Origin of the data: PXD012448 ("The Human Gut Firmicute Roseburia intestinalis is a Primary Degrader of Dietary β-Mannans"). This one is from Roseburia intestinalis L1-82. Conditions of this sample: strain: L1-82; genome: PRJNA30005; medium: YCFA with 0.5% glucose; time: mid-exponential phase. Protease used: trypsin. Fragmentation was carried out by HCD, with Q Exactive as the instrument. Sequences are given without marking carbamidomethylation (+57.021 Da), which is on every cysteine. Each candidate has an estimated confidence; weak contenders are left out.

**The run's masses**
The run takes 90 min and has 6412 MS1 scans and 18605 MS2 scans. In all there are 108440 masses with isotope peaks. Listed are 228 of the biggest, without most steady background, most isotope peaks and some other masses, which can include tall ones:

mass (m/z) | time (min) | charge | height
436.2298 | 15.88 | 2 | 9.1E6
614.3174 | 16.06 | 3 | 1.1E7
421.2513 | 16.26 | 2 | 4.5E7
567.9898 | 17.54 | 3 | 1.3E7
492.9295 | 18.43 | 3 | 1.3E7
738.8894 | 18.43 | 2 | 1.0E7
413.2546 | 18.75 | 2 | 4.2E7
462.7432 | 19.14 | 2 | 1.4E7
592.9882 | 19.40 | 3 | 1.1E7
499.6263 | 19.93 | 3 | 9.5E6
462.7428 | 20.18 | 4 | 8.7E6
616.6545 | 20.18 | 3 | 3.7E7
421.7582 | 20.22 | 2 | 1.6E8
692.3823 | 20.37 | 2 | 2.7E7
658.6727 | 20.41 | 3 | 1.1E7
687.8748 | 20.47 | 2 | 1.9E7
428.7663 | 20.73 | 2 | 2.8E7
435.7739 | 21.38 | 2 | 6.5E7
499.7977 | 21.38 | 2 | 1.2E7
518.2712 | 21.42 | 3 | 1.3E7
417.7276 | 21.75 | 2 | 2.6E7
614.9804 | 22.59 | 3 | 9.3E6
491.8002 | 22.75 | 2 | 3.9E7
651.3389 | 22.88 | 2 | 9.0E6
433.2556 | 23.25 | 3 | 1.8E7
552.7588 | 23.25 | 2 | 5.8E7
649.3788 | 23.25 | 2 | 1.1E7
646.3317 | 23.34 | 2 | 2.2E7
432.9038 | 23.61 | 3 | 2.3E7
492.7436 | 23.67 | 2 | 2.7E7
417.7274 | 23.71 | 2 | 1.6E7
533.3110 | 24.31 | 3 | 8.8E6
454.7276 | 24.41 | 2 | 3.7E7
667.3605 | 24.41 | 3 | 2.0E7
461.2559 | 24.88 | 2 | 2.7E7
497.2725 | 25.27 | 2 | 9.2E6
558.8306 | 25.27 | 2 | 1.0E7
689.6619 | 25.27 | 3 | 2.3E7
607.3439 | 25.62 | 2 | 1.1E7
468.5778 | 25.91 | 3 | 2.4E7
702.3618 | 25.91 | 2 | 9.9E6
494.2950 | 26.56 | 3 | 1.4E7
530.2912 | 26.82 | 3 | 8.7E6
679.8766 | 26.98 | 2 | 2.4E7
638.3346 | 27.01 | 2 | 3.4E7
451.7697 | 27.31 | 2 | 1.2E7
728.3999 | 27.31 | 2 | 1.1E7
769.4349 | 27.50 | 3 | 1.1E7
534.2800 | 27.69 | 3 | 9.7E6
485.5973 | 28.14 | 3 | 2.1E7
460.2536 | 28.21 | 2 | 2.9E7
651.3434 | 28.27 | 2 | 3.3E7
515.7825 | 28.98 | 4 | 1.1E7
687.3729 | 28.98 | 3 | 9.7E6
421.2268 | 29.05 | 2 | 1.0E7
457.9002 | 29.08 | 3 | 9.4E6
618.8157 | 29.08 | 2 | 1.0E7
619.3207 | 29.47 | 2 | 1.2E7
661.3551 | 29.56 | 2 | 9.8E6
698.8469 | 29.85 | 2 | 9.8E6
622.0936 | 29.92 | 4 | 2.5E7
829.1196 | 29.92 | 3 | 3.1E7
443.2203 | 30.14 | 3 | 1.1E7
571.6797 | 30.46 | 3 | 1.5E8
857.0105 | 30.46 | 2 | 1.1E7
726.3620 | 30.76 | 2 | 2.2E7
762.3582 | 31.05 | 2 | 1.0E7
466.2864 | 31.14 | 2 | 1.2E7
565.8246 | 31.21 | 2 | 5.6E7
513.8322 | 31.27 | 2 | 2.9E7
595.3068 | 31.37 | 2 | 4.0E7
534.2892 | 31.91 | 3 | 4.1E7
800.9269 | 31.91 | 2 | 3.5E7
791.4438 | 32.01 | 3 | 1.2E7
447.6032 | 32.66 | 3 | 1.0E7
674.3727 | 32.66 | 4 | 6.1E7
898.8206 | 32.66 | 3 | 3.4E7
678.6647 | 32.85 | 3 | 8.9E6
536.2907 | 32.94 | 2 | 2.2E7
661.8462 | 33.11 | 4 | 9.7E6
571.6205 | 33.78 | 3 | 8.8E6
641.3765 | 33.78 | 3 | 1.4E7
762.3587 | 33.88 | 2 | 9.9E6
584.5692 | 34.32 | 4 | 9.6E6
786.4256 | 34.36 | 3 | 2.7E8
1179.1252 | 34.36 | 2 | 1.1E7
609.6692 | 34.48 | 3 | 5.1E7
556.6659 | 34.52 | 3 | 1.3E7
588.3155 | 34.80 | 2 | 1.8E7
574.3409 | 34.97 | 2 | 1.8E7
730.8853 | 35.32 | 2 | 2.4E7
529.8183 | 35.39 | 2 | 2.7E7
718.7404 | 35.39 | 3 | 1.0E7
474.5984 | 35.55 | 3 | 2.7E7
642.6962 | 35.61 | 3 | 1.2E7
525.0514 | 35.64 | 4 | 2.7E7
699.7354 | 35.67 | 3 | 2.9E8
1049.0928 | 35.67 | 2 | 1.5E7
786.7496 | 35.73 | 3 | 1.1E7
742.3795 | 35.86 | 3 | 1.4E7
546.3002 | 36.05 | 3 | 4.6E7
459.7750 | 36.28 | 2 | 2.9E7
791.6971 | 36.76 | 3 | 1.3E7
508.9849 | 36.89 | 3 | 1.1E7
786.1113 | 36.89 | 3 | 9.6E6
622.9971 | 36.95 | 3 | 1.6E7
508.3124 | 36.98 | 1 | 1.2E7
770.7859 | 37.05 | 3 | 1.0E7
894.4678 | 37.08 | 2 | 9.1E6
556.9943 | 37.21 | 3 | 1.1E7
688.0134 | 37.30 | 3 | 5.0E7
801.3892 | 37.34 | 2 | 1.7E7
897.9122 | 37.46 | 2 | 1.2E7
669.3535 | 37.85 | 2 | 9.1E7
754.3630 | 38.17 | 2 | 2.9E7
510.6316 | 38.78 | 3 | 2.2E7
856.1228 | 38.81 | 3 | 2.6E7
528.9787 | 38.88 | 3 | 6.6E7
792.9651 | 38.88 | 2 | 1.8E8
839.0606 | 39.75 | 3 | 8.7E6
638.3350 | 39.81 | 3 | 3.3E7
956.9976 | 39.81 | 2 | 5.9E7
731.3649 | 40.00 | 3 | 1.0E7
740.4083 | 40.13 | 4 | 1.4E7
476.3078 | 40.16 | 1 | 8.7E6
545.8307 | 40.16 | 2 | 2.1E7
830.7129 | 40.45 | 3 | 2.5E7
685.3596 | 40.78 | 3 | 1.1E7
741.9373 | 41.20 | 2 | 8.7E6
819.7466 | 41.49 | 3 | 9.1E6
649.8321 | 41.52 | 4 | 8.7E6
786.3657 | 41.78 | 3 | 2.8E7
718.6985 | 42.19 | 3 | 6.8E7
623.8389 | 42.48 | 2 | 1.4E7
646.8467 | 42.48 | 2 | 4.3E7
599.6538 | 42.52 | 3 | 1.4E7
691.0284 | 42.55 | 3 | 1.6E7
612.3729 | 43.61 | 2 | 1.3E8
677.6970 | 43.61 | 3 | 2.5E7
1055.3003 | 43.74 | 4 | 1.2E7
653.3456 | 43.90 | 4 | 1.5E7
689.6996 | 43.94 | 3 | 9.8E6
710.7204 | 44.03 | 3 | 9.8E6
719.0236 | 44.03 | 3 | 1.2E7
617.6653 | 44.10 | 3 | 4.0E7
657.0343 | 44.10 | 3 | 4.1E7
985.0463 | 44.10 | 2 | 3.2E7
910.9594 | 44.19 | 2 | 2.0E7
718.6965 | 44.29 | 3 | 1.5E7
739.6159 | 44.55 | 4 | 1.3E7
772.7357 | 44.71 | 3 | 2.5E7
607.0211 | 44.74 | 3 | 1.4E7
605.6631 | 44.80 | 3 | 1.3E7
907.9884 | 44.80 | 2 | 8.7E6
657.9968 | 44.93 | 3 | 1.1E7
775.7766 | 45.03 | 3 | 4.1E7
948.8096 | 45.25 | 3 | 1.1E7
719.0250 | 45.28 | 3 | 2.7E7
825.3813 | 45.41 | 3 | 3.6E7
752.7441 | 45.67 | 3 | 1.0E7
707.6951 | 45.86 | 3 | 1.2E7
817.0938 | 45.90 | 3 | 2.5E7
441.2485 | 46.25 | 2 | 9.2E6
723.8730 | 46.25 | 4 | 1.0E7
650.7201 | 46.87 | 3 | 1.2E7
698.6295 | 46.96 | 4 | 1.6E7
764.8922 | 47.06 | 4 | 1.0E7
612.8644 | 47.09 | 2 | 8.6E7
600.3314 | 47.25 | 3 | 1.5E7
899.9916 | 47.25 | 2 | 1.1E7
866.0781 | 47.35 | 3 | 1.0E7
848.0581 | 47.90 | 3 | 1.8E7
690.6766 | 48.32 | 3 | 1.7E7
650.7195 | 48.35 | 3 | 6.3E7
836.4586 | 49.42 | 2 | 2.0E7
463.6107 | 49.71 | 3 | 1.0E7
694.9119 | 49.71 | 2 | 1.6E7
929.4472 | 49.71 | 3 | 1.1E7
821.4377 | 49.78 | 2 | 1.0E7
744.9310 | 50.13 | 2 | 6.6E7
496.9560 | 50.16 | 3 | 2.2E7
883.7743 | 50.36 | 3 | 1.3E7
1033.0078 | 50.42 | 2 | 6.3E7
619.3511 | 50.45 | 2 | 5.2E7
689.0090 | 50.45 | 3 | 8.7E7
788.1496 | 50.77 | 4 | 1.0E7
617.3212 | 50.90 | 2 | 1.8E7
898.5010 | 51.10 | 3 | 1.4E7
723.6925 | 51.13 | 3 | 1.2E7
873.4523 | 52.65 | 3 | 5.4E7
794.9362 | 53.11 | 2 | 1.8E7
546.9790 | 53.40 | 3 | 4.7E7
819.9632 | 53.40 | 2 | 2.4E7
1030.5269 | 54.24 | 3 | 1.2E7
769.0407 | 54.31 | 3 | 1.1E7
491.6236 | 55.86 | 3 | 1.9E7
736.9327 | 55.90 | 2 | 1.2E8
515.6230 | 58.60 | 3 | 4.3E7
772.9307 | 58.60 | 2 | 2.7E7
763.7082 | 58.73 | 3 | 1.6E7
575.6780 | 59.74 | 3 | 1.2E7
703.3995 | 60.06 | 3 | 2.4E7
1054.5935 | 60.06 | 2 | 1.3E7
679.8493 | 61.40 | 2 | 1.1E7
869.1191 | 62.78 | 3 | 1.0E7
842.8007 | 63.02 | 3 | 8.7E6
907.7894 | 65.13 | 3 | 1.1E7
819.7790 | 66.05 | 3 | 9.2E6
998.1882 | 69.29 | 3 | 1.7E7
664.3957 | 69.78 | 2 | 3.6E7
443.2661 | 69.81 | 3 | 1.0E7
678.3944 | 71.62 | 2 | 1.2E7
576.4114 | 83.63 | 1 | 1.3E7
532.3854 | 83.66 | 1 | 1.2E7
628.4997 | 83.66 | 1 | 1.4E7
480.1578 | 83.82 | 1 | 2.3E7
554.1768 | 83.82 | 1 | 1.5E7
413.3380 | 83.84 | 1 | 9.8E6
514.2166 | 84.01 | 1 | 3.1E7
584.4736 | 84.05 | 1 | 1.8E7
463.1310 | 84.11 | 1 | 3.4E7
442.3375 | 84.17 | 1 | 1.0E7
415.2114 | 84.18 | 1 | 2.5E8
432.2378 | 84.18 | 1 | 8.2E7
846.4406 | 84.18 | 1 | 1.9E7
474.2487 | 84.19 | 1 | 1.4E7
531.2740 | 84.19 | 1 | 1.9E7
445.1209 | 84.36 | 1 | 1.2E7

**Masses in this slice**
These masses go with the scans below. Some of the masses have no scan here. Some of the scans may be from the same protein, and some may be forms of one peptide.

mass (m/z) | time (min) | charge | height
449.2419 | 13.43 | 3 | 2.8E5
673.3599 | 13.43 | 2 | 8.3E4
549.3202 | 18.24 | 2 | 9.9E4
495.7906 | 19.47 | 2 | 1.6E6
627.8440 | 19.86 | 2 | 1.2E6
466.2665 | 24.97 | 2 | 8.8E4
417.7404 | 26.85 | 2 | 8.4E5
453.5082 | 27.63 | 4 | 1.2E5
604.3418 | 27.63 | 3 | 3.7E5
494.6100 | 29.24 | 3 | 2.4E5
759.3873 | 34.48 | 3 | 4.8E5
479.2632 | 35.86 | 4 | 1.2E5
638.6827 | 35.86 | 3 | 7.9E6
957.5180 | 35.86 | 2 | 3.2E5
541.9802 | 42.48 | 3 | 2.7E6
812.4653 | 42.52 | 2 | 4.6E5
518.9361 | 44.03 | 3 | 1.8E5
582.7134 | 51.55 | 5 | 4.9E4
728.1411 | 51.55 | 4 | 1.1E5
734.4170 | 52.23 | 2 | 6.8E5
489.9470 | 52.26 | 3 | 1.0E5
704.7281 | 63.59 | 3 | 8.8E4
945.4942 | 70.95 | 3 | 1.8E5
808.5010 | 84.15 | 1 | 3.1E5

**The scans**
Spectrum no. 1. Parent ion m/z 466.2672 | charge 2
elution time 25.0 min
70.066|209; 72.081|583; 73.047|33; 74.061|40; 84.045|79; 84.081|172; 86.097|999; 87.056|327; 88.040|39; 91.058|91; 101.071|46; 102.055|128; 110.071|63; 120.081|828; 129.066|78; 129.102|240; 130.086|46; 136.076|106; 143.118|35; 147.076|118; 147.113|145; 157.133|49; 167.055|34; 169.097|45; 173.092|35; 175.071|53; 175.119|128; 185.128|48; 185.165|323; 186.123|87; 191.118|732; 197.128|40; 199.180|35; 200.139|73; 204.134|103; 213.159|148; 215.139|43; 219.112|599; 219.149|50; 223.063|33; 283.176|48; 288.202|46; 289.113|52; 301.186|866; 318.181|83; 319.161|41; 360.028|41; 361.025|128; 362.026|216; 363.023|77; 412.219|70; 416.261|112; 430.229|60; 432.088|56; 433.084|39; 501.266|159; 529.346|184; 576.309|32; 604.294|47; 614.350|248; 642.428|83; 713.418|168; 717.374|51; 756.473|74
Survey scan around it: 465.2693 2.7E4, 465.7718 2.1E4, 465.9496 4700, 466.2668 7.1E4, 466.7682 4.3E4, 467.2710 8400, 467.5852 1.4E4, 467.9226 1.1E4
Proposed peptide: AFVLAEPGK
How sure: 99%
Source protein: GroES-like protein (adh, C7G9D4)
Peak labels: y1 at 147.11, y2 at 204.13, y3 at 301.19, y4 at 430.23, y5 at 501.27, y6 at 614.35, y7 at 713.42, b2 at 219.11, b3 at 318.18, y1-H2O at 129.10, y1-NH3 at 130.09, y2-H2O at 186.12, y3-H2O at 283.18, y4-H2O at 412.22, a2 at 191.12, int LA-CO at 157.13, int LA at 185.13, int VL-CO at 185.17, int VL at 213.16, Imm-P at 70.07, Imm-V at 72.08, Imm-E-H2O at 84.05, Imm-K-NH3 at 84.08, Imm-L/I at 86.10, Imm-E at 102.06, Imm-F at 120.08

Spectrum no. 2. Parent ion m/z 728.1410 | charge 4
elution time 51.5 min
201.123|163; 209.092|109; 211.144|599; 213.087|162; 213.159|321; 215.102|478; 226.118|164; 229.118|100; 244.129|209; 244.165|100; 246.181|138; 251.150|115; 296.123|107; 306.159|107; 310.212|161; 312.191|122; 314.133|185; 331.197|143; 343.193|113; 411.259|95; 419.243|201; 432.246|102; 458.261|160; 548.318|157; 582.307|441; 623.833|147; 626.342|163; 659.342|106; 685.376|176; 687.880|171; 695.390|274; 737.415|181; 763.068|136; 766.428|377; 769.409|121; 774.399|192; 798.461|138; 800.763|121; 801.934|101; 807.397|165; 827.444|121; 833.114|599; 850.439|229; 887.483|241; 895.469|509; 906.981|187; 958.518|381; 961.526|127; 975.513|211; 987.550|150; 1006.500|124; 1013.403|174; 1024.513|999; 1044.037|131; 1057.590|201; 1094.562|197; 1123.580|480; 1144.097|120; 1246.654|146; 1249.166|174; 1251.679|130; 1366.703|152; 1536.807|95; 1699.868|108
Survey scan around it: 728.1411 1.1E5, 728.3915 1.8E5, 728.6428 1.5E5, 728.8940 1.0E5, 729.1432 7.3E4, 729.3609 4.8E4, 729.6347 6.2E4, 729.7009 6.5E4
Proposed peptide: VDPTPLVTHHLYGLDKVEEALYLMR
How sure: 99%
Source protein: GroES-like protein (adh, C7G9D4)
Peak labels: y2 at 306.16, y3 at 419.24, y4 at 582.31, y5 at 695.39, y6 at 766.43, y7 at 895.47, y8 at 1024.51, y9 at 1123.58, y10 at 1251.68, y10++ at 626.34, y11 at 1366.70, y13 at 1536.81, y14 at 1699.87, y14++ at 850.44, y15++ at 906.98, y16++ at 975.51, y17++ at 1044.04, y18++ at 1094.56, y19++ at 1144.10, y19+++ at 763.07, y20+++ at 800.76, y21++ at 1249.17, y21+++ at 833.11, b2 at 215.10, y8-H2O at 1006.50, int VT at 201.12, int PL at 211.14, int DP at 213.09, int LV at 213.16, int LD at 229.12, int DK at 244.13, int HL at 251.15, int DPT-H2O at 296.12, int PLV at 310.21, int TPL at 312.19, int DPT at 314.13, int TPLV at 411.26, int PLVTH at 548.32, int PLVTHH at 685.38

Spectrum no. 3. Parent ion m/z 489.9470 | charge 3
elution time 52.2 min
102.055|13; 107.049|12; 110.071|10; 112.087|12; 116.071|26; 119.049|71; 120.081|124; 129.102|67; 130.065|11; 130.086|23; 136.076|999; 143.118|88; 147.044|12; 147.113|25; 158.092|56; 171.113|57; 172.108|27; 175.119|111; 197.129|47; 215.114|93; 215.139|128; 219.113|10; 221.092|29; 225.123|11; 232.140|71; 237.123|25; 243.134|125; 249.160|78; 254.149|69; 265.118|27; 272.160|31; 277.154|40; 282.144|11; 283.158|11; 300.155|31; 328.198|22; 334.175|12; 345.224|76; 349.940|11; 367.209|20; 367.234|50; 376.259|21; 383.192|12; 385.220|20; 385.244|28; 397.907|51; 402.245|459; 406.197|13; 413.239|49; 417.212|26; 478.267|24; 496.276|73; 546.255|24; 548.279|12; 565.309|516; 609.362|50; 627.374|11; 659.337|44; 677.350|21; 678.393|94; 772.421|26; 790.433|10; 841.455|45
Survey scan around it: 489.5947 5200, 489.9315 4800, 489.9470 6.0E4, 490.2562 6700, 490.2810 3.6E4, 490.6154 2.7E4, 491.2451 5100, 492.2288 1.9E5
Proposed peptide: IEIGLTYIYGIGR
How sure: 98%
Source protein: Small ribosomal subunit protein uS13 (rpsM, C7GCX8)
Peak labels: y1 at 175.12, y2 at 232.14, y3 at 345.22, y4 at 402.25, y5 at 565.31, y5++ at 283.16, y6 at 678.39, y7 at 841.46, b2 at 243.13, b4 at 413.24, b6 at 627.37, b7 at 790.43, y1-NH3 at 158.09, y2-NH3 at 215.11, y3-NH3 at 328.20, y4-NH3 at 385.22, y5-NH3 at 548.28, b2-H2O at 225.12, b6-H2O at 609.36, b7-H2O at 772.42, a2 at 215.14, a4 at 385.24, int IG-CO at 143.12, int IG at 171.11, int YG at 221.09, int TY-CO at 237.12, int YI-CO at 249.16, int GLT-H2O at 254.15, int TY at 265.12, int GLT at 272.16, int YI at 277.15, int EIG-H2O at 282.14, int EIG at 300.16, int IYG at 334.18, Imm-E at 102.06, Imm-R-NH3 at 112.09, Imm-Y at 136.08

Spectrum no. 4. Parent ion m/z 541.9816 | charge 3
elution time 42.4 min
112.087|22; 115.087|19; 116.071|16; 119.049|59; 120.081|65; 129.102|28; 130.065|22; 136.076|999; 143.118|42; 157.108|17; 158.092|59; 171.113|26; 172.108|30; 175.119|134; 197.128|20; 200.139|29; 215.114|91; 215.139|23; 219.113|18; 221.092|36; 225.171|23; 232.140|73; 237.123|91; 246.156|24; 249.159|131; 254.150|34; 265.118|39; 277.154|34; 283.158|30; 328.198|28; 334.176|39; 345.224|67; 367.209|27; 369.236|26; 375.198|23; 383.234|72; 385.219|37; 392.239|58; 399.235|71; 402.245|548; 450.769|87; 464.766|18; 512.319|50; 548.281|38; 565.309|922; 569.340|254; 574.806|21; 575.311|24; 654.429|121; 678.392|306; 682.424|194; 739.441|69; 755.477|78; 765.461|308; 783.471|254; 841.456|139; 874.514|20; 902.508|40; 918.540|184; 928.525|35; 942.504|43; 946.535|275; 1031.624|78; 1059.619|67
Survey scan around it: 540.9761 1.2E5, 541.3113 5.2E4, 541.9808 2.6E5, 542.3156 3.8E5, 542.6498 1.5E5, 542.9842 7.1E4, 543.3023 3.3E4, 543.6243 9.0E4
Relative to scan 3, the neutral mass is about 156.10 Da heavier. Shared peaks include scan 3's y1, y2, y3, y4, y5, y5++, y6 and y7. Moved by the same mass: scan 3's b2 to 399.24 (b3 here), b4 to 569.34 (b5 here), b6 to 783.47 (b7 here), b7 to 946.54 (b8 here).
Proposed peptide: RIEIGLTYIYGIGR
How sure: 99%
Source protein: Small ribosomal subunit protein uS13 (rpsM, C7GCX8)
Peak labels: y1 at 175.12, y2 at 232.14, y3 at 345.22, y4 at 402.25, y5 at 565.31, y5++ at 283.16, y6 at 678.39, y7 at 841.46, y8 at 942.50, b3 at 399.24, b4 at 512.32, b5 at 569.34, b6 at 682.42, b7 at 783.47, b7++ at 392.24, b8 at 946.54, b9 at 1059.62, y1-H2O at 157.11, y1-NH3 at 158.09, y2-NH3 at 215.11, y3-NH3 at 328.20, y4-NH3 at 385.22, y5-NH3 at 548.28, b7-H2O at 765.46, b7-H2O++ at 383.23, b8-H2O at 928.53, b8-H2O++ at 464.77, a6 at 654.43, a7 at 755.48, a8 at 918.54, a9 at 1031.62, int IG-CO at 143.12, int IG at 171.11, int LT-H2O at 197.13, int LT at 215.14, int YG at 221.09, int TY-CO at 237.12, int YI-CO at 249.16, int TY at 265.12, int YI at 277.15, int IYG at 334.18, Imm-R-NH3 at 112.09, Imm-Y at 136.08

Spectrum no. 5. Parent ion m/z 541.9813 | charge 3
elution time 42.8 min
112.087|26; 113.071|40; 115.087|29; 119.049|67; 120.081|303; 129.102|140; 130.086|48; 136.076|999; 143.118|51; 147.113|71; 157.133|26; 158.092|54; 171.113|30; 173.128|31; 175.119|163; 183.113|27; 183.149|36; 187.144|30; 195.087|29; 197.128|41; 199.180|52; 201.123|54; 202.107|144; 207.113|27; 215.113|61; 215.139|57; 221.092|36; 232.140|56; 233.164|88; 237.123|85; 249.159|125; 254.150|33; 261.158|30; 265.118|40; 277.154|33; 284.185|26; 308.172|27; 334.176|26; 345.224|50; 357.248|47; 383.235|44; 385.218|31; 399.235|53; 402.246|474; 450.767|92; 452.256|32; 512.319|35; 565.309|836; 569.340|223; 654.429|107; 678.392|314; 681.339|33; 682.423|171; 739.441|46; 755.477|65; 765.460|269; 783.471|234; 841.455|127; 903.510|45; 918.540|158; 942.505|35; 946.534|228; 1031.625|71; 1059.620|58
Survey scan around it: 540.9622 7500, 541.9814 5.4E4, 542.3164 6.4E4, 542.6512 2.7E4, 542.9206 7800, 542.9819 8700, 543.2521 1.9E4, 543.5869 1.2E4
The same precursor as scan 4 and at about the same time. The peaks in common include scan 4's y1, y2, y3, y4, y5, y6, y7 and y8.
Proposed peptide: RIEIGLTYIYGIGR
How sure: 99%
Source protein: Small ribosomal subunit protein uS13 (rpsM, C7GCX8)
Peak labels: y1 at 175.12, y2 at 232.14, y3 at 345.22, y4 at 402.25, y5 at 565.31, y6 at 678.39, y7 at 841.46, y8 at 942.51, b3 at 399.24, b4 at 512.32, b5 at 569.34, b6 at 682.42, b7 at 783.47, b8 at 946.53, b9 at 1059.62, y1-NH3 at 158.09, y2-NH3 at 215.11, y4-NH3 at 385.22, b7-H2O at 765.46, b7-H2O++ at 383.24, a6 at 654.43, a7 at 755.48, a8 at 918.54, a9 at 1031.63, int IG-CO at 143.12, int IG at 171.11, int LT-CO at 187.14, int LT-H2O at 197.13, int LT at 215.14, int YG at 221.09, int TY-CO at 237.12, int YI-CO at 249.16, int TY at 265.12, int YI at 277.15, int IYG at 334.18, Imm-R-NH3 at 112.09, Imm-Y at 136.08

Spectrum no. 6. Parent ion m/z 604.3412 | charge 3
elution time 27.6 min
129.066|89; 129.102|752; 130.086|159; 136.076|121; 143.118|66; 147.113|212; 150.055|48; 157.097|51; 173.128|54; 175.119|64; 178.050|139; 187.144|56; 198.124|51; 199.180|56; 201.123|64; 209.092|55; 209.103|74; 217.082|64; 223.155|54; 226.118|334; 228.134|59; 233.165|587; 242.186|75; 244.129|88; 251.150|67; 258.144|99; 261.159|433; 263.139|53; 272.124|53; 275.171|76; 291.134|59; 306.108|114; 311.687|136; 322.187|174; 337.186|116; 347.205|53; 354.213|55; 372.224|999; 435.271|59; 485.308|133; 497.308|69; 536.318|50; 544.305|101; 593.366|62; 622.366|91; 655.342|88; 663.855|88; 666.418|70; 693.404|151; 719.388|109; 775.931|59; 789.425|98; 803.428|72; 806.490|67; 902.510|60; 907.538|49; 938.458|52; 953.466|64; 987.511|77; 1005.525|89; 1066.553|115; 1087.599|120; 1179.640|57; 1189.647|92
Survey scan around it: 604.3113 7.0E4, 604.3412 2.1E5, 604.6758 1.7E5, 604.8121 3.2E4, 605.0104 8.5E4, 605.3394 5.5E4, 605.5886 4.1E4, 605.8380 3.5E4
Proposed peptide: FLIKDADTTLAHIPQK
How sure: 99%
Source protein: GroES-like protein (adh, C7G9D4)
Peak labels: y1 at 147.11, y2 at 275.17, y3 at 372.22, y4 at 485.31, y5 at 622.37, y5++ at 311.69, y6 at 693.40, y6++ at 347.21, y7 at 806.49, y8 at 907.54, y12++ at 655.34, y13++ at 719.39, y14++ at 775.93, b2 at 261.16, b7 at 803.43, b9 at 1005.53, b11 at 1189.65, b12++ at 663.86, y1-H2O at 129.10, y1-NH3 at 130.09, y2-NH3 at 258.14, y3-H2O at 354.21, b9-H2O at 987.51, a2 at 233.17, int PQ-CO at 198.12, int AH at 209.10, int DT at 217.08, int HI-CO at 223.16, int PQ at 226.12, int IK at 242.19, int KD at 244.13, int HI at 251.15, int LAH at 322.19, int LAHI at 435.27

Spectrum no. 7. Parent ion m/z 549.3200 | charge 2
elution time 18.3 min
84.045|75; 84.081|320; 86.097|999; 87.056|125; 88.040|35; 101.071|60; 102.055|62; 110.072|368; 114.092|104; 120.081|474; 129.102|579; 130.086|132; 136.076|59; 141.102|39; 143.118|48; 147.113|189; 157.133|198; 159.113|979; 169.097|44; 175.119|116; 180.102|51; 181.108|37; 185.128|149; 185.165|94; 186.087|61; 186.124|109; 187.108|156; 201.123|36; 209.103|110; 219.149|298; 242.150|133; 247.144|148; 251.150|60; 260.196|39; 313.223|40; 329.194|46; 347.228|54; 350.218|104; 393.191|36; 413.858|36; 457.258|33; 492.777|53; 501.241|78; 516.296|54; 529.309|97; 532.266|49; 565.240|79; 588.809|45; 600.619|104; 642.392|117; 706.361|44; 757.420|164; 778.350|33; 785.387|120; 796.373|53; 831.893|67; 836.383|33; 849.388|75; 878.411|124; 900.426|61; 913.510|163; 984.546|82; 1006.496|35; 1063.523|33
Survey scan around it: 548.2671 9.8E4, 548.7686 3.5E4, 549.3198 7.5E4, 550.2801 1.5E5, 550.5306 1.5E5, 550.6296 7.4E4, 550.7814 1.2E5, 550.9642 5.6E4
Proposed peptide: IAGVDLPREK
How sure: 99%
Source protein: Small ribosomal subunit protein uS13 (rpsM, C7GCX8)
Peak labels: y1 at 147.11, y4 at 529.31, y5 at 642.39, y6 at 757.42, y8 at 913.51, y8++ at 457.26, y9 at 984.55, y9++ at 492.78, b2 at 185.13, b3 at 242.15, y1-H2O at 129.10, y1-NH3 at 130.09, a2 at 157.13, Imm-E-H2O at 84.05, Imm-K-NH3 at 84.08, Imm-L/I at 86.10, Imm-D at 88.04, Imm-E at 102.06
Looks chimeric with: VFANVGDAM[+15.9949]R/2 at m/z 548.27, with y1 at 175.12, b2 at 247.14, y3 at 393.19, y5 at 565.24, y7 at 778.35, y8 at 849.39

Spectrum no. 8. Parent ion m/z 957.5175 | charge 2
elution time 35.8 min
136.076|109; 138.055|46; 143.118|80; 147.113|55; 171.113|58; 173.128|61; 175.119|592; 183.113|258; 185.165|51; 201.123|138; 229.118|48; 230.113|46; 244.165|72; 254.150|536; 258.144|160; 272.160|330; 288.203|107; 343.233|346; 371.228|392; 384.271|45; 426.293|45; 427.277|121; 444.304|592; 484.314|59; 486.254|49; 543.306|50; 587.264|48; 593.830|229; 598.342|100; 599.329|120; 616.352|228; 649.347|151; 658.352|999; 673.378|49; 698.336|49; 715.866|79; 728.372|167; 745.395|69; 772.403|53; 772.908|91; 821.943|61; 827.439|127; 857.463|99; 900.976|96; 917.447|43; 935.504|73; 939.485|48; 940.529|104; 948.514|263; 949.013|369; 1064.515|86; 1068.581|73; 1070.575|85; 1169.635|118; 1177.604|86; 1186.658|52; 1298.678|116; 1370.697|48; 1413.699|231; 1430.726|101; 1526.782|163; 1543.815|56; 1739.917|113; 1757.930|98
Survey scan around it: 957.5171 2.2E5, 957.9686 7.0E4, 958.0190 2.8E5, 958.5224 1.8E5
Proposed peptide: ISAVIDETQLVEGDLRR
How sure: 99%
Source protein: Small ribosomal subunit protein uS13 (rpsM, C7GCX8)
Peak labels: y1 at 175.12, y3 at 444.30, y5 at 616.35, y6 at 745.40, y9++ at 543.31, y10 at 1186.66, y10++ at 593.83, y11++ at 658.35, y12 at 1430.73, y12++ at 715.87, y13 at 1543.82, y13++ at 772.40, y14++ at 821.94, y15++ at 857.46, y16++ at 900.98, b2 at 201.12, b3 at 272.16, b4 at 371.23, b5 at 484.31, b10 at 1070.58, b11 at 1169.64, b12 at 1298.68, b16 at 1739.92, y3-H2O at 426.29, y3-NH3 at 427.28, y5-H2O at 598.34, y7-NH3 at 827.44, y8-NH3 at 940.53, y9-NH3 at 1068.58, y11-H2O++ at 649.35, y12-NH3 at 1413.70, y13-NH3 at 1526.78, b2-H2O at 183.11, b3-H2O at 254.15, b9-H2O at 939.49, a2 at 173.13, a3 at 244.17, a4 at 343.23, parent-H2O++ at 948.51, parent-NH3++ at 949.01, int AV-CO at 143.12, int AV at 171.11, int ID at 229.12, int TQ at 230.11, int SAV at 258.14, y13++ isotope at 772.91
Looks chimeric with: GSSTYELIFEDCRIPK/2 at m/z 957.97, with y1 at 147.11, y5 at 673.38, y7 at 917.45, y8 at 1064.52, y9 at 1177.60

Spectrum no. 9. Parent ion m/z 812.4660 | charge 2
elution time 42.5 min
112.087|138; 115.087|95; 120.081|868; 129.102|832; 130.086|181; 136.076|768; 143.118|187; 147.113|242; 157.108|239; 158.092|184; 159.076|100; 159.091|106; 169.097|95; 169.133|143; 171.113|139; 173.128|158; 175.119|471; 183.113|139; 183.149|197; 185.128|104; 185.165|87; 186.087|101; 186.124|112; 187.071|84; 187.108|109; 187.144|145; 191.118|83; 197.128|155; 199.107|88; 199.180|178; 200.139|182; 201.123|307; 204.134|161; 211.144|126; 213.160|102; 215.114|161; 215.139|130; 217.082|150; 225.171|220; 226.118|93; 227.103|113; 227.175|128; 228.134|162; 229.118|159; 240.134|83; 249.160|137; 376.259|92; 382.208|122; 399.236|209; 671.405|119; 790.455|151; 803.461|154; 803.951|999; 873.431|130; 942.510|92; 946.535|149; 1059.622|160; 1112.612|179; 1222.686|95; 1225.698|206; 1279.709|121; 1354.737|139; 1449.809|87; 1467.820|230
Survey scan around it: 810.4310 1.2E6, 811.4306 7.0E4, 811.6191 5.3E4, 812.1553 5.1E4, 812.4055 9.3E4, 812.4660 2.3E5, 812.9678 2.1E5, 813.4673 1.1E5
The same neutral mass as scan 5, at another charge and at about the same time. Shared peaks include that scan's b3, b8, b9, y1 and y8.
Proposed peptide: RIEIGLTYIYGIGR
How sure: 99%
Source protein: Small ribosomal subunit protein uS13 (rpsM, C7GCX8)
Peak labels: y1 at 175.12, y8 at 942.51, y10 at 1112.61, y11 at 1225.70, y12 at 1354.74, y13 at 1467.82, b3 at 399.24, b8 at 946.54, b9 at 1059.62, b10 at 1222.69, b11 at 1279.71, b13 at 1449.81, y1-H2O at 157.11, y1-NH3 at 158.09, y2-NH3 at 215.11, b3-NH3 at 382.21, parent-H2O++ at 803.46, parent-NH3++ at 803.95, int GIG at 228.13, Imm-R-NH3 at 112.09, Imm-Y at 136.08

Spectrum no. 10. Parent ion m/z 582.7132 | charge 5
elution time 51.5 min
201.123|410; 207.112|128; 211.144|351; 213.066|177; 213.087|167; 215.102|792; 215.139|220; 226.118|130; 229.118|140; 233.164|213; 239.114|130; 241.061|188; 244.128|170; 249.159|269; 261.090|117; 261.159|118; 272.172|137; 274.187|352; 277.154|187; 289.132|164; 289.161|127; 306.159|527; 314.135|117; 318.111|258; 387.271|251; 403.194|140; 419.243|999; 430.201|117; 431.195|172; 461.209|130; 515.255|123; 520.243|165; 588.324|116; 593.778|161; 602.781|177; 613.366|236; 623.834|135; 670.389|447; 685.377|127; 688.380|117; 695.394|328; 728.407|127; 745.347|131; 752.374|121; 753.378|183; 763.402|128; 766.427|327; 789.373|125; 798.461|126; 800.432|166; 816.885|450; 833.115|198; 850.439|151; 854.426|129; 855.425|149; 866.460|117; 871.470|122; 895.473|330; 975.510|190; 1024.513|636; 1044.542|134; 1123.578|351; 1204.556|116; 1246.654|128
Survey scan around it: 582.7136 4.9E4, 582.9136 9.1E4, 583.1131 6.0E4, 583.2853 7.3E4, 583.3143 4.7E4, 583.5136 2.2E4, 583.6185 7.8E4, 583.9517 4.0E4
The same neutral mass as scan 2, in a different charge state and at about the same time. Shared peaks include that scan's y5, y6, y7, y8, y9, y14++, y16++ and y21+++.
Proposed peptide: VDPTPLVTHHLYGLDKVEEALYLMR
How sure: 90%
Source protein: GroES-like protein (adh, C7G9D4)
Peak labels: y2 at 306.16, y3 at 419.24, y5 at 695.39, y6 at 766.43, y7 at 895.47, y8 at 1024.51, y9 at 1123.58, y14++ at 850.44, y16++ at 975.51, y21+++ at 833.12, b2 at 215.10, y2-NH3 at 289.13, int DPT at 314.14, int PLVTHH at 685.38

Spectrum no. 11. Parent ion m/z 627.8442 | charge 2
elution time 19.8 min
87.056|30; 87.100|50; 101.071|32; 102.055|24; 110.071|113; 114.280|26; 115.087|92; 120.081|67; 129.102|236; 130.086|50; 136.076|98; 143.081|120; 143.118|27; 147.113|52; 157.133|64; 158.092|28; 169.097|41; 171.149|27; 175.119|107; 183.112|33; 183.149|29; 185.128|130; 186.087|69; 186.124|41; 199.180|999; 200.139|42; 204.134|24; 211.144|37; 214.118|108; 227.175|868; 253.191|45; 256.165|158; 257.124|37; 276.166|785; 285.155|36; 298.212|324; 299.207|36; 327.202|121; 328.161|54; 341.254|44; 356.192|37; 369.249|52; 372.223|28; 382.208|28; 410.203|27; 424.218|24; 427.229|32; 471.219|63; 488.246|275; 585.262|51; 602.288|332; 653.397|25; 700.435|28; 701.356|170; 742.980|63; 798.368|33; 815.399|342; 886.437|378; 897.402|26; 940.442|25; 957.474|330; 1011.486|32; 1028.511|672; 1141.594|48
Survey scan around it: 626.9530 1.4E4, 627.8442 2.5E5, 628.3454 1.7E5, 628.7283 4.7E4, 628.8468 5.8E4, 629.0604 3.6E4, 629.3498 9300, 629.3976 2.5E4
Proposed peptide: ILAAANVNPDTR
How sure: 99%
Source protein: Small ribosomal subunit protein uS13 (rpsM, C7GCX8)
Peak labels: y1 at 175.12, y2 at 276.17, y4 at 488.25, y5 at 602.29, y6 at 701.36, y7 at 815.40, y8 at 886.44, y9 at 957.47, y10 at 1028.51, y11 at 1141.59, b2 at 227.18, b3 at 298.21, b4 at 369.25, b7 at 653.40, y1-NH3 at 158.09, y4-NH3 at 471.22, y5-NH3 at 585.26, y7-NH3 at 798.37, y9-NH3 at 940.44, y10-NH3 at 1011.49, a2 at 199.18, a4 at 341.25, int AA-CO at 115.09, int AA at 143.08, int LA-CO at 157.13, int LA at 185.13, int AN at 186.09, int NV-CO at 186.12, int NV at 214.12, int LAA at 256.17, int AAN at 257.12, int ANV at 285.16, int LAAA at 327.20, int NVN at 328.16, int AANV at 356.19, Imm-N at 87.06

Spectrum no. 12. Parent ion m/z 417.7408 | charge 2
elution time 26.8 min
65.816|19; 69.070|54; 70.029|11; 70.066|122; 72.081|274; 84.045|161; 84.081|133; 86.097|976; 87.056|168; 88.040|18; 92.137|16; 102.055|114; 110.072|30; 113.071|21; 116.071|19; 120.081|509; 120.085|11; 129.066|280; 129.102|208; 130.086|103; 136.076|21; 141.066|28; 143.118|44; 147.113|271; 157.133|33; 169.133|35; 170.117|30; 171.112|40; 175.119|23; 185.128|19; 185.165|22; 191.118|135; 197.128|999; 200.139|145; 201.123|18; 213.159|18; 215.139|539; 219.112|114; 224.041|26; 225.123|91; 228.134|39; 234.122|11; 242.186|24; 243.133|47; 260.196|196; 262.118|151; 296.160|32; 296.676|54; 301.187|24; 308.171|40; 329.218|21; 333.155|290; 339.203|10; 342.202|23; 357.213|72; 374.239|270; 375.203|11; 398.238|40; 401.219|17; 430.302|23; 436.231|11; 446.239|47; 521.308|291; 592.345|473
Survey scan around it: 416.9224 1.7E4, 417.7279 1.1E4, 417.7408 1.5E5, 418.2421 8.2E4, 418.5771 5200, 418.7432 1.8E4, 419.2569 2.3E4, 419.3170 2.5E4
Proposed peptide: EIAFNIK
How sure: 99%
Source protein: Small ribosomal subunit protein uS13 (rpsM, C7GCX8)
Peak labels: y1 at 147.11, y2 at 260.20, y3 at 374.24, y4 at 521.31, y5 at 592.35, y5++ at 296.68, b2 at 243.13, y1-H2O at 129.10, y1-NH3 at 130.09, y2-H2O at 242.19, y3-NH3 at 357.21, b2-H2O at 225.12, b3-H2O at 296.16, a1 at 102.06, a2 at 215.14, int IA-CO at 157.13, int IA at 185.13, int AF-CO at 191.12, int NI-CO at 200.14, int AF at 219.11, int NI at 228.13, int FN-CO at 234.12, int FN at 262.12, int AFN at 333.16, int FNI at 375.20, int IAFN at 446.24, Imm-E-H2O at 84.05, Imm-K-NH3 at 84.08, Imm-L/I at 86.10, Imm-N at 87.06, Imm-F at 120.08

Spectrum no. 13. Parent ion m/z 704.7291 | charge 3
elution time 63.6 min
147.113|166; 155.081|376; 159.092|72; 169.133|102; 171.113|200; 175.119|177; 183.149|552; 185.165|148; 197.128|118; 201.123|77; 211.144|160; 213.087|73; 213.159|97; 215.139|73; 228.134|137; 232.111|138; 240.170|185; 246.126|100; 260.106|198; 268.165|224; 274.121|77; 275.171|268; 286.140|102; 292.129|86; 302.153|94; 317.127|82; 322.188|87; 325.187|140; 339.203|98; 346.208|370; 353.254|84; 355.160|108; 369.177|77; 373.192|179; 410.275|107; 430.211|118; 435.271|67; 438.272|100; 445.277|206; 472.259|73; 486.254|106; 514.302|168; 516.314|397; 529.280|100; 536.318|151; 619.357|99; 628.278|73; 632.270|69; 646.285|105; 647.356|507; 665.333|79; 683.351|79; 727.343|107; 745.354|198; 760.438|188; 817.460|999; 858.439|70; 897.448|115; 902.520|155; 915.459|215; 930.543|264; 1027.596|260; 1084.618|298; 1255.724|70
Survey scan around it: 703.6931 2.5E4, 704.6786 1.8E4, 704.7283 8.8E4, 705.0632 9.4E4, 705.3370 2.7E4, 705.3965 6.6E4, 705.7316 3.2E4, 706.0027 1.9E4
Proposed peptide: IGDTVCVIGIGPIGLMAVAGAK
How sure: 99%
Source protein: GroES-like protein (adh, C7G9D4)
Peak labels: y1 at 147.11, y3 at 275.17, y4 at 346.21, y5 at 445.28, y6 at 516.31, y7 at 647.36, y8 at 760.44, y9 at 817.46, y10 at 930.54, y11 at 1027.60, y11++ at 514.30, y12 at 1084.62, b2 at 171.11, b3 at 286.14, b5 at 486.25, b6 at 646.29, b7 at 745.35, b8 at 858.44, b9 at 915.46, y2-NH3 at 201.12, y14-NH3++ at 619.36, b4-H2O at 369.18, b6-H2O at 628.28, b7-H2O at 727.34, b9-H2O at 897.45, int GP at 155.08, int PI-CO at 183.15, int VI-CO at 185.17, int PI at 211.14, int VI at 213.16, int GIG at 228.13, int VC-CO at 232.11, int VC at 260.11, int IGP at 268.17, int GLM at 302.15, int GIGP at 325.19, int CVI at 373.19, int CVIG at 430.21, int VCVI at 472.26

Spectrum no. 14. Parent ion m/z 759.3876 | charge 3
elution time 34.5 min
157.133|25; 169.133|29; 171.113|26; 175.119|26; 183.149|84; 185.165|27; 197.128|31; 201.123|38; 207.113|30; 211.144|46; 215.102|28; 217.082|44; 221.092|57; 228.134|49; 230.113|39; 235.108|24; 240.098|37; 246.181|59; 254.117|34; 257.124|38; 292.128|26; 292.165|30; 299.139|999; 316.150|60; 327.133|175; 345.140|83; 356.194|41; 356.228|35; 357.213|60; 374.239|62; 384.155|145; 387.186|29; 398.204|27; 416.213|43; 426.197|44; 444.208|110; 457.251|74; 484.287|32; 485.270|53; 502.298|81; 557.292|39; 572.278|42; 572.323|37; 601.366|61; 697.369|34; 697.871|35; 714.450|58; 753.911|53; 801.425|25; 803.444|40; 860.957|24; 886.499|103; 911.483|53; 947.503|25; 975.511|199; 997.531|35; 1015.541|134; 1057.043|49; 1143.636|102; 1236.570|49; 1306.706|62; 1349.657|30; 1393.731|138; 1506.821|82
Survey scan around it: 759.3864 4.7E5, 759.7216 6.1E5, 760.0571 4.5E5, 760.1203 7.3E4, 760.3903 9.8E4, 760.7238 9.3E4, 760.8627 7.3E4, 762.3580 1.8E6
Proposed peptide: YYGATDVLSYKEGDIVQQVK
How sure: 99%
Source protein: GroES-like protein (adh, C7G9D4)
Peak labels: y2 at 246.18, y3 at 374.24, y4 at 502.30, y5 at 601.37, y6 at 714.45, y8 at 886.50, y9 at 1015.54, y10 at 1143.64, y10++ at 572.32, y11 at 1306.71, y12 at 1393.73, y12++ at 697.37, y13 at 1506.82, y13++ at 753.91, y14++ at 803.44, y15++ at 860.96, y16++ at 911.48, y18++ at 975.51, y19++ at 1057.04, b2 at 327.13, b3 at 384.16, y3-H2O at 356.23, y3-NH3 at 357.21, y4-H2O at 484.29, y4-NH3 at 485.27, y9-H2O at 997.53, a2 at 299.14, int LS at 201.12, int DV at 215.10, int TD at 217.08, int YG at 221.09, int VQ at 228.13, int GAT at 230.11, int QQ at 257.12, int YGA at 292.13, int YK at 292.17, int TDV at 316.15, int GATD at 345.14, int VQQ at 356.19, int ATDV at 387.19, y12++ isotope at 697.87

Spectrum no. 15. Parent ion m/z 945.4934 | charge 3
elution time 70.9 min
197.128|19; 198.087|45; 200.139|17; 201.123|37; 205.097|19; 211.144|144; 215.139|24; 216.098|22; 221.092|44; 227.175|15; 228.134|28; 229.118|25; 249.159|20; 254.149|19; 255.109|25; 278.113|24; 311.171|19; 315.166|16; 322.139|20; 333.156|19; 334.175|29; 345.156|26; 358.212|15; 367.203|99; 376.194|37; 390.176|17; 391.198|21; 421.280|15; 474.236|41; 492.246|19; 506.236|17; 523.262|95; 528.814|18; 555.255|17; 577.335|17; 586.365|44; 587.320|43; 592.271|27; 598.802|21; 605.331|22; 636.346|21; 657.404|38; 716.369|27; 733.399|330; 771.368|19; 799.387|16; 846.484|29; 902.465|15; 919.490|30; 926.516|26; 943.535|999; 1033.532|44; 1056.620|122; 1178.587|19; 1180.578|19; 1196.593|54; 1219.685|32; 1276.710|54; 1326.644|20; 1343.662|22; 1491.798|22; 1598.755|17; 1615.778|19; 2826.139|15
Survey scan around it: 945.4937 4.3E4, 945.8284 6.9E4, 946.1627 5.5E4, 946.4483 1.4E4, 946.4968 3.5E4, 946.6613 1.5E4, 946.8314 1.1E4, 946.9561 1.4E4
Proposed peptide: YGIGTISNINYFGGTGYLPLPIFSGGR
How sure: 99%
Source protein: GroES-like protein (adh, C7G9D4)
Peak labels: y4 at 376.19, y5 at 523.26, y6 at 636.35, y7 at 733.40, y7++ at 367.20, y8 at 846.48, y9 at 943.54, y10 at 1056.62, y10++ at 528.81, y11 at 1219.69, y12 at 1276.71, y15 at 1491.80, b2 at 221.09, b3 at 334.18, b4 at 391.20, b5 at 492.25, b6 at 605.33, b9 at 919.49, b10 at 1033.53, b11 at 1196.59, b12 at 1343.66, b16 at 1615.78, y5-NH3 at 506.24, y7-NH3 at 716.37, y9-NH3 at 926.52, b5-H2O at 474.24, b6-H2O at 587.32, b9-NH3 at 902.47, b11-H2O at 1178.59, b12-NH3 at 1326.64, b16-NH3 at 1598.76, a6 at 577.34, int TI-H2O at 197.13, int GGT-H2O at 198.09, int NI-CO at 200.14, int IS at 201.12, int FG at 205.10, int LP at 211.14, int TI at 215.14, int GGT at 216.10, int NI at 228.13, int NY at 278.11, int ISN at 315.17, int TGY at 322.14, int PIF at 358.21, int LPLP at 421.28

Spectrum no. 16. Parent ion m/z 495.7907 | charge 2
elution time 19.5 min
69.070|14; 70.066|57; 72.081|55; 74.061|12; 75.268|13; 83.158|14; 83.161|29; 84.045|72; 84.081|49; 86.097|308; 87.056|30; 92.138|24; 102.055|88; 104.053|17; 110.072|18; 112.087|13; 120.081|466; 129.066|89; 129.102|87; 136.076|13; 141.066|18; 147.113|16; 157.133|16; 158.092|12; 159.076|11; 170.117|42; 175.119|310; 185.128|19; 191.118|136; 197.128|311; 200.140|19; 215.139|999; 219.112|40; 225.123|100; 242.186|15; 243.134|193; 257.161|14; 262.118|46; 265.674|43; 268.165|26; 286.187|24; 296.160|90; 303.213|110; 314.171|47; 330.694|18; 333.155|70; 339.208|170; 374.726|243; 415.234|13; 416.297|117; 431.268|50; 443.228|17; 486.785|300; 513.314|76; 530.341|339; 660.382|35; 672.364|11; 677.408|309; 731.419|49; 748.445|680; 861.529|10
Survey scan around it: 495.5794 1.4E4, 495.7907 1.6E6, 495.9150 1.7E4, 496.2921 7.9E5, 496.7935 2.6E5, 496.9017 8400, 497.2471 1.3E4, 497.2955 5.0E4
Relative to scan 12, the neutral mass is about 156.10 Da heavier. Shared peaks include scan 12's b2. Shifted by that mass: scan 12's y1 to 303.21 (y2 here), y2 to 416.30 (y3 here), y3 to 530.34 (y4 here), y4 to 677.41 (y5 here), y5 to 748.45 (y6 here).
Proposed peptide: EIAFNIKR
How sure: 99%
Source protein: Small ribosomal subunit protein uS13 (rpsM, C7GCX8)
Peak labels: y1 at 175.12, y2 at 303.21, y3 at 416.30, y4 at 530.34, y4++ at 265.67, y5 at 677.41, y5++ at 339.21, y6 at 748.45, y6++ at 374.73, y7 at 861.53, y7++ at 431.27, b2 at 243.13, b3 at 314.17, y1-NH3 at 158.09, y2-NH3 at 286.19, y4-NH3 at 513.31, y4-NH3++ at 257.16, y5-NH3 at 660.38, y5-NH3++ at 330.69, y6-NH3 at 731.42, b2-H2O at 225.12, b3-H2O at 296.16, b4-H2O at 443.23, a1 at 102.06, a2 at 215.14, parent-H2O++ at 486.79, int IA-CO at 157.13, int IA at 185.13, int AF-CO at 191.12, int AF at 219.11, int IK at 242.19, int FN at 262.12, int AFN at 333.16, Imm-E-H2O at 84.05, Imm-K-NH3 at 84.08, Imm-L/I at 86.10, Imm-N at 87.06, Imm-R-NH3 at 112.09, Imm-F at 120.08

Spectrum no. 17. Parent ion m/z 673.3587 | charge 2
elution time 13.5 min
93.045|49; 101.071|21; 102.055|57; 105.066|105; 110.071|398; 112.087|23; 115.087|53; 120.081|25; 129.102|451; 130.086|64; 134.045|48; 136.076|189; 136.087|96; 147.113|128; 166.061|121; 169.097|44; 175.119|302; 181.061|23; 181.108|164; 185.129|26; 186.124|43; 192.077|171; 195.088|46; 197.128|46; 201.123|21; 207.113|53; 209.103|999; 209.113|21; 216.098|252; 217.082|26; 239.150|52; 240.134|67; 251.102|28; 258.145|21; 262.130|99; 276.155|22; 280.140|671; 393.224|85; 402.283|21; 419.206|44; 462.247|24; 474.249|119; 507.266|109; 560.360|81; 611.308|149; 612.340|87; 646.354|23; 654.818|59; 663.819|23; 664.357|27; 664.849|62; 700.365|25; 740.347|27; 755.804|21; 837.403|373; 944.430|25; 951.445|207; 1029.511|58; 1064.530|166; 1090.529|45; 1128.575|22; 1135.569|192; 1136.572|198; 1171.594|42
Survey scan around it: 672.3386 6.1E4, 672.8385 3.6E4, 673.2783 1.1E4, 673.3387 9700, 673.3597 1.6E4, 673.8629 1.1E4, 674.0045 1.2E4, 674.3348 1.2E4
Proposed peptide: VRDLTDDEVKR
How sure: 90%
Source protein: Small ribosomal subunit protein uS13 (rpsM, C7GCX8)
Peak labels: y1 at 175.12, y3 at 402.28, y5 at 646.35, y9 at 1090.53, b6 at 700.37, b8 at 944.43, b10 at 1171.59, b2-NH3 at 239.15, parent-H2O++ at 664.36, parent-NH3++ at 664.85, Imm-E at 102.06, Imm-R-NH3 at 112.09

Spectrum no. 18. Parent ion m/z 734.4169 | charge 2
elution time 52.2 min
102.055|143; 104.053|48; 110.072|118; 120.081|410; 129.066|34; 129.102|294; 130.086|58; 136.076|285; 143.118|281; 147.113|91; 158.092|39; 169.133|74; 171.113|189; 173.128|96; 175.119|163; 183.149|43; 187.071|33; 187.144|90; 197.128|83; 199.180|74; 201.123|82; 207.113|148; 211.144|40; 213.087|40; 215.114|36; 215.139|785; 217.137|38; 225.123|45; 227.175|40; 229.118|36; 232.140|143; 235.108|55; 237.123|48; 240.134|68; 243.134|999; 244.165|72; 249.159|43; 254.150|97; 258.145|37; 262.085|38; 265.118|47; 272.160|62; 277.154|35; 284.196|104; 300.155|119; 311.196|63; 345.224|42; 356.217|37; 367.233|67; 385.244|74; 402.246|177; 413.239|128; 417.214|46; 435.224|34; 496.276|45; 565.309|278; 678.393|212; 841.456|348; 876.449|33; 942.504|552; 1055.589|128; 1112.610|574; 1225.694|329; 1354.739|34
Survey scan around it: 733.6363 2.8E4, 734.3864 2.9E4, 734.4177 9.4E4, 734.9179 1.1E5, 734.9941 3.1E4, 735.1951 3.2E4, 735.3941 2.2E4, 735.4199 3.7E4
Same neutral mass as scan 3, in a different charge state and at about the same time. Shared peaks include scan 3's b4, y1, y2, y3, y4, y5, y6 and y7.
Proposed peptide: IEIGLTYIYGIGR
How sure: 99%
Source protein: Small ribosomal subunit protein uS13 (rpsM, C7GCX8)
Peak labels: y1 at 175.12, y2 at 232.14, y3 at 345.22, y4 at 402.25, y5 at 565.31, y6 at 678.39, y7 at 841.46, y8 at 942.50, y9 at 1055.59, y10 at 1112.61, y11 at 1225.69, y12 at 1354.74, b2 at 243.13, b3 at 356.22, b4 at 413.24, y1-NH3 at 158.09, y2-NH3 at 215.11, b2-H2O at 225.12, a2 at 215.14, a4 at 385.24, int IG-CO at 143.12, int IG at 171.11, int TY-CO at 237.12, int YI-CO at 249.16, int GLT-H2O at 254.15, int TY at 265.12, int GLT at 272.16, int YI at 277.15, int IGL at 284.20, int EIG at 300.16, int GLTY at 435.22, Imm-E at 102.06, Imm-Y at 136.08

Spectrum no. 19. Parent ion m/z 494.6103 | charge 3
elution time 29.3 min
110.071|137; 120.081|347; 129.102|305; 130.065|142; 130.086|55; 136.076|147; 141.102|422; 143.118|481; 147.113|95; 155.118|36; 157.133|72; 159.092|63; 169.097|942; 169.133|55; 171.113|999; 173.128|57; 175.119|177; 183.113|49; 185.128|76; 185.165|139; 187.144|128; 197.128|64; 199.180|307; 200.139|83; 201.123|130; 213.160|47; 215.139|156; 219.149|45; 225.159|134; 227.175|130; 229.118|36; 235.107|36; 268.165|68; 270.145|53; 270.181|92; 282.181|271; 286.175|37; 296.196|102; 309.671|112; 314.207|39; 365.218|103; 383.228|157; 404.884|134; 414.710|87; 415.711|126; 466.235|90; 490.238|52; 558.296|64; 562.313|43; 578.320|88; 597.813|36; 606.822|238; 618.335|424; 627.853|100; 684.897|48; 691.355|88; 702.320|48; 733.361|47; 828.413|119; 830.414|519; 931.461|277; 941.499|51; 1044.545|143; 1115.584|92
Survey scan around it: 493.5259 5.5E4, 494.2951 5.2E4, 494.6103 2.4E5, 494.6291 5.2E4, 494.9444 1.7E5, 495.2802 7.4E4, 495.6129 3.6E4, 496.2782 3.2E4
Proposed peptide: VAVPAITPDWREK
How sure: 99%
Source protein: GroES-like protein (adh, C7G9D4)
Peak labels: y1 at 147.11, y4 at 618.34, y4++ at 309.67, y5 at 733.36, y6 at 830.41, y6++ at 415.71, y7 at 931.46, y7++ at 466.24, y8 at 1044.55, y9 at 1115.58, y9++ at 558.30, y10++ at 606.82, y10+++ at 404.88, b2 at 171.11, b3 at 270.18, y1-H2O at 129.10, y1-NH3 at 130.09, y10-H2O++ at 597.81, a2 at 143.12, int AVP at 268.17, int PAI at 282.18, int AIT at 286.18, int PAIT at 383.23, Imm-W at 159.09
Looks chimeric with: ILVTLLHEMQKR/3 at m/z 494.30, with y1 at 175.12, b2 at 227.18, y4 at 562.31, y5 at 691.36, y6 at 828.41, y7 at 941.50

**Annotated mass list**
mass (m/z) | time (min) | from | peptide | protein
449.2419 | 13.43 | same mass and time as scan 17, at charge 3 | VRDLTDDEVKR | rpsM
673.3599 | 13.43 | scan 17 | VRDLTDDEVKR | rpsM
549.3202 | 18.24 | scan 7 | IAGVDLPREK | rpsM
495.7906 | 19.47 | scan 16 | EIAFNIKR | rpsM
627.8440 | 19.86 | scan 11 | ILAAANVNPDTR | rpsM
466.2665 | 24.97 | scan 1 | AFVLAEPGK | adh
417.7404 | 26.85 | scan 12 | EIAFNIK | rpsM
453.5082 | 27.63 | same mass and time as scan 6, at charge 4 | FLIKDADTTLAHIPQK | adh
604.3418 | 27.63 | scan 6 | FLIKDADTTLAHIPQK | adh
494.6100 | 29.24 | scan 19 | VAVPAITPDWREK | adh
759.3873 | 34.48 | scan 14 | YYGATDVLSYKEGDIVQQVK | adh
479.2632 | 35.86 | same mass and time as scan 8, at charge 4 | ISAVIDETQLVEGDLRR | rpsM
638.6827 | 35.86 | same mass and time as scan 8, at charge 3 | ISAVIDETQLVEGDLRR | rpsM
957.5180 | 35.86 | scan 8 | ISAVIDETQLVEGDLRR | rpsM
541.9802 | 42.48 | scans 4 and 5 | RIEIGLTYIYGIGR | rpsM
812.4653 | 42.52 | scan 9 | RIEIGLTYIYGIGR | rpsM
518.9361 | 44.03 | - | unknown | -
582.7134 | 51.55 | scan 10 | VDPTPLVTHHLYGLDKVEEALYLMR | adh
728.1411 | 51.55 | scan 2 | VDPTPLVTHHLYGLDKVEEALYLMR | adh
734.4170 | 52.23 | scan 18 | IEIGLTYIYGIGR | rpsM
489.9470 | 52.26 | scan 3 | IEIGLTYIYGIGR | rpsM
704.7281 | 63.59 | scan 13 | IGDTVCVIGIGPIGLMAVAGAK | adh
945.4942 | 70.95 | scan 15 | YGIGTISNINYFGGTGYLPLPIFSGGR | adh
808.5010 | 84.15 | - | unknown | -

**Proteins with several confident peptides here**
- Scans 1, 2, 6, 10, 13, 14, 15 and 19: 7 peptides of GroES-like protein (adh, C7G9D4). These scans cover residues 3-11, 81-93, 124-139, 166-187, 209-228, 258-284 and 315-339 of its 353 residues.
- Scans 3, 4, 5, 7, 8, 9, 11, 12, 16, 17 and 18: 8 peptides of Small ribosomal subunit protein uS13 (rpsM, C7GCX8). These scans cover residues 10-33 and 39-86 of its 128 residues.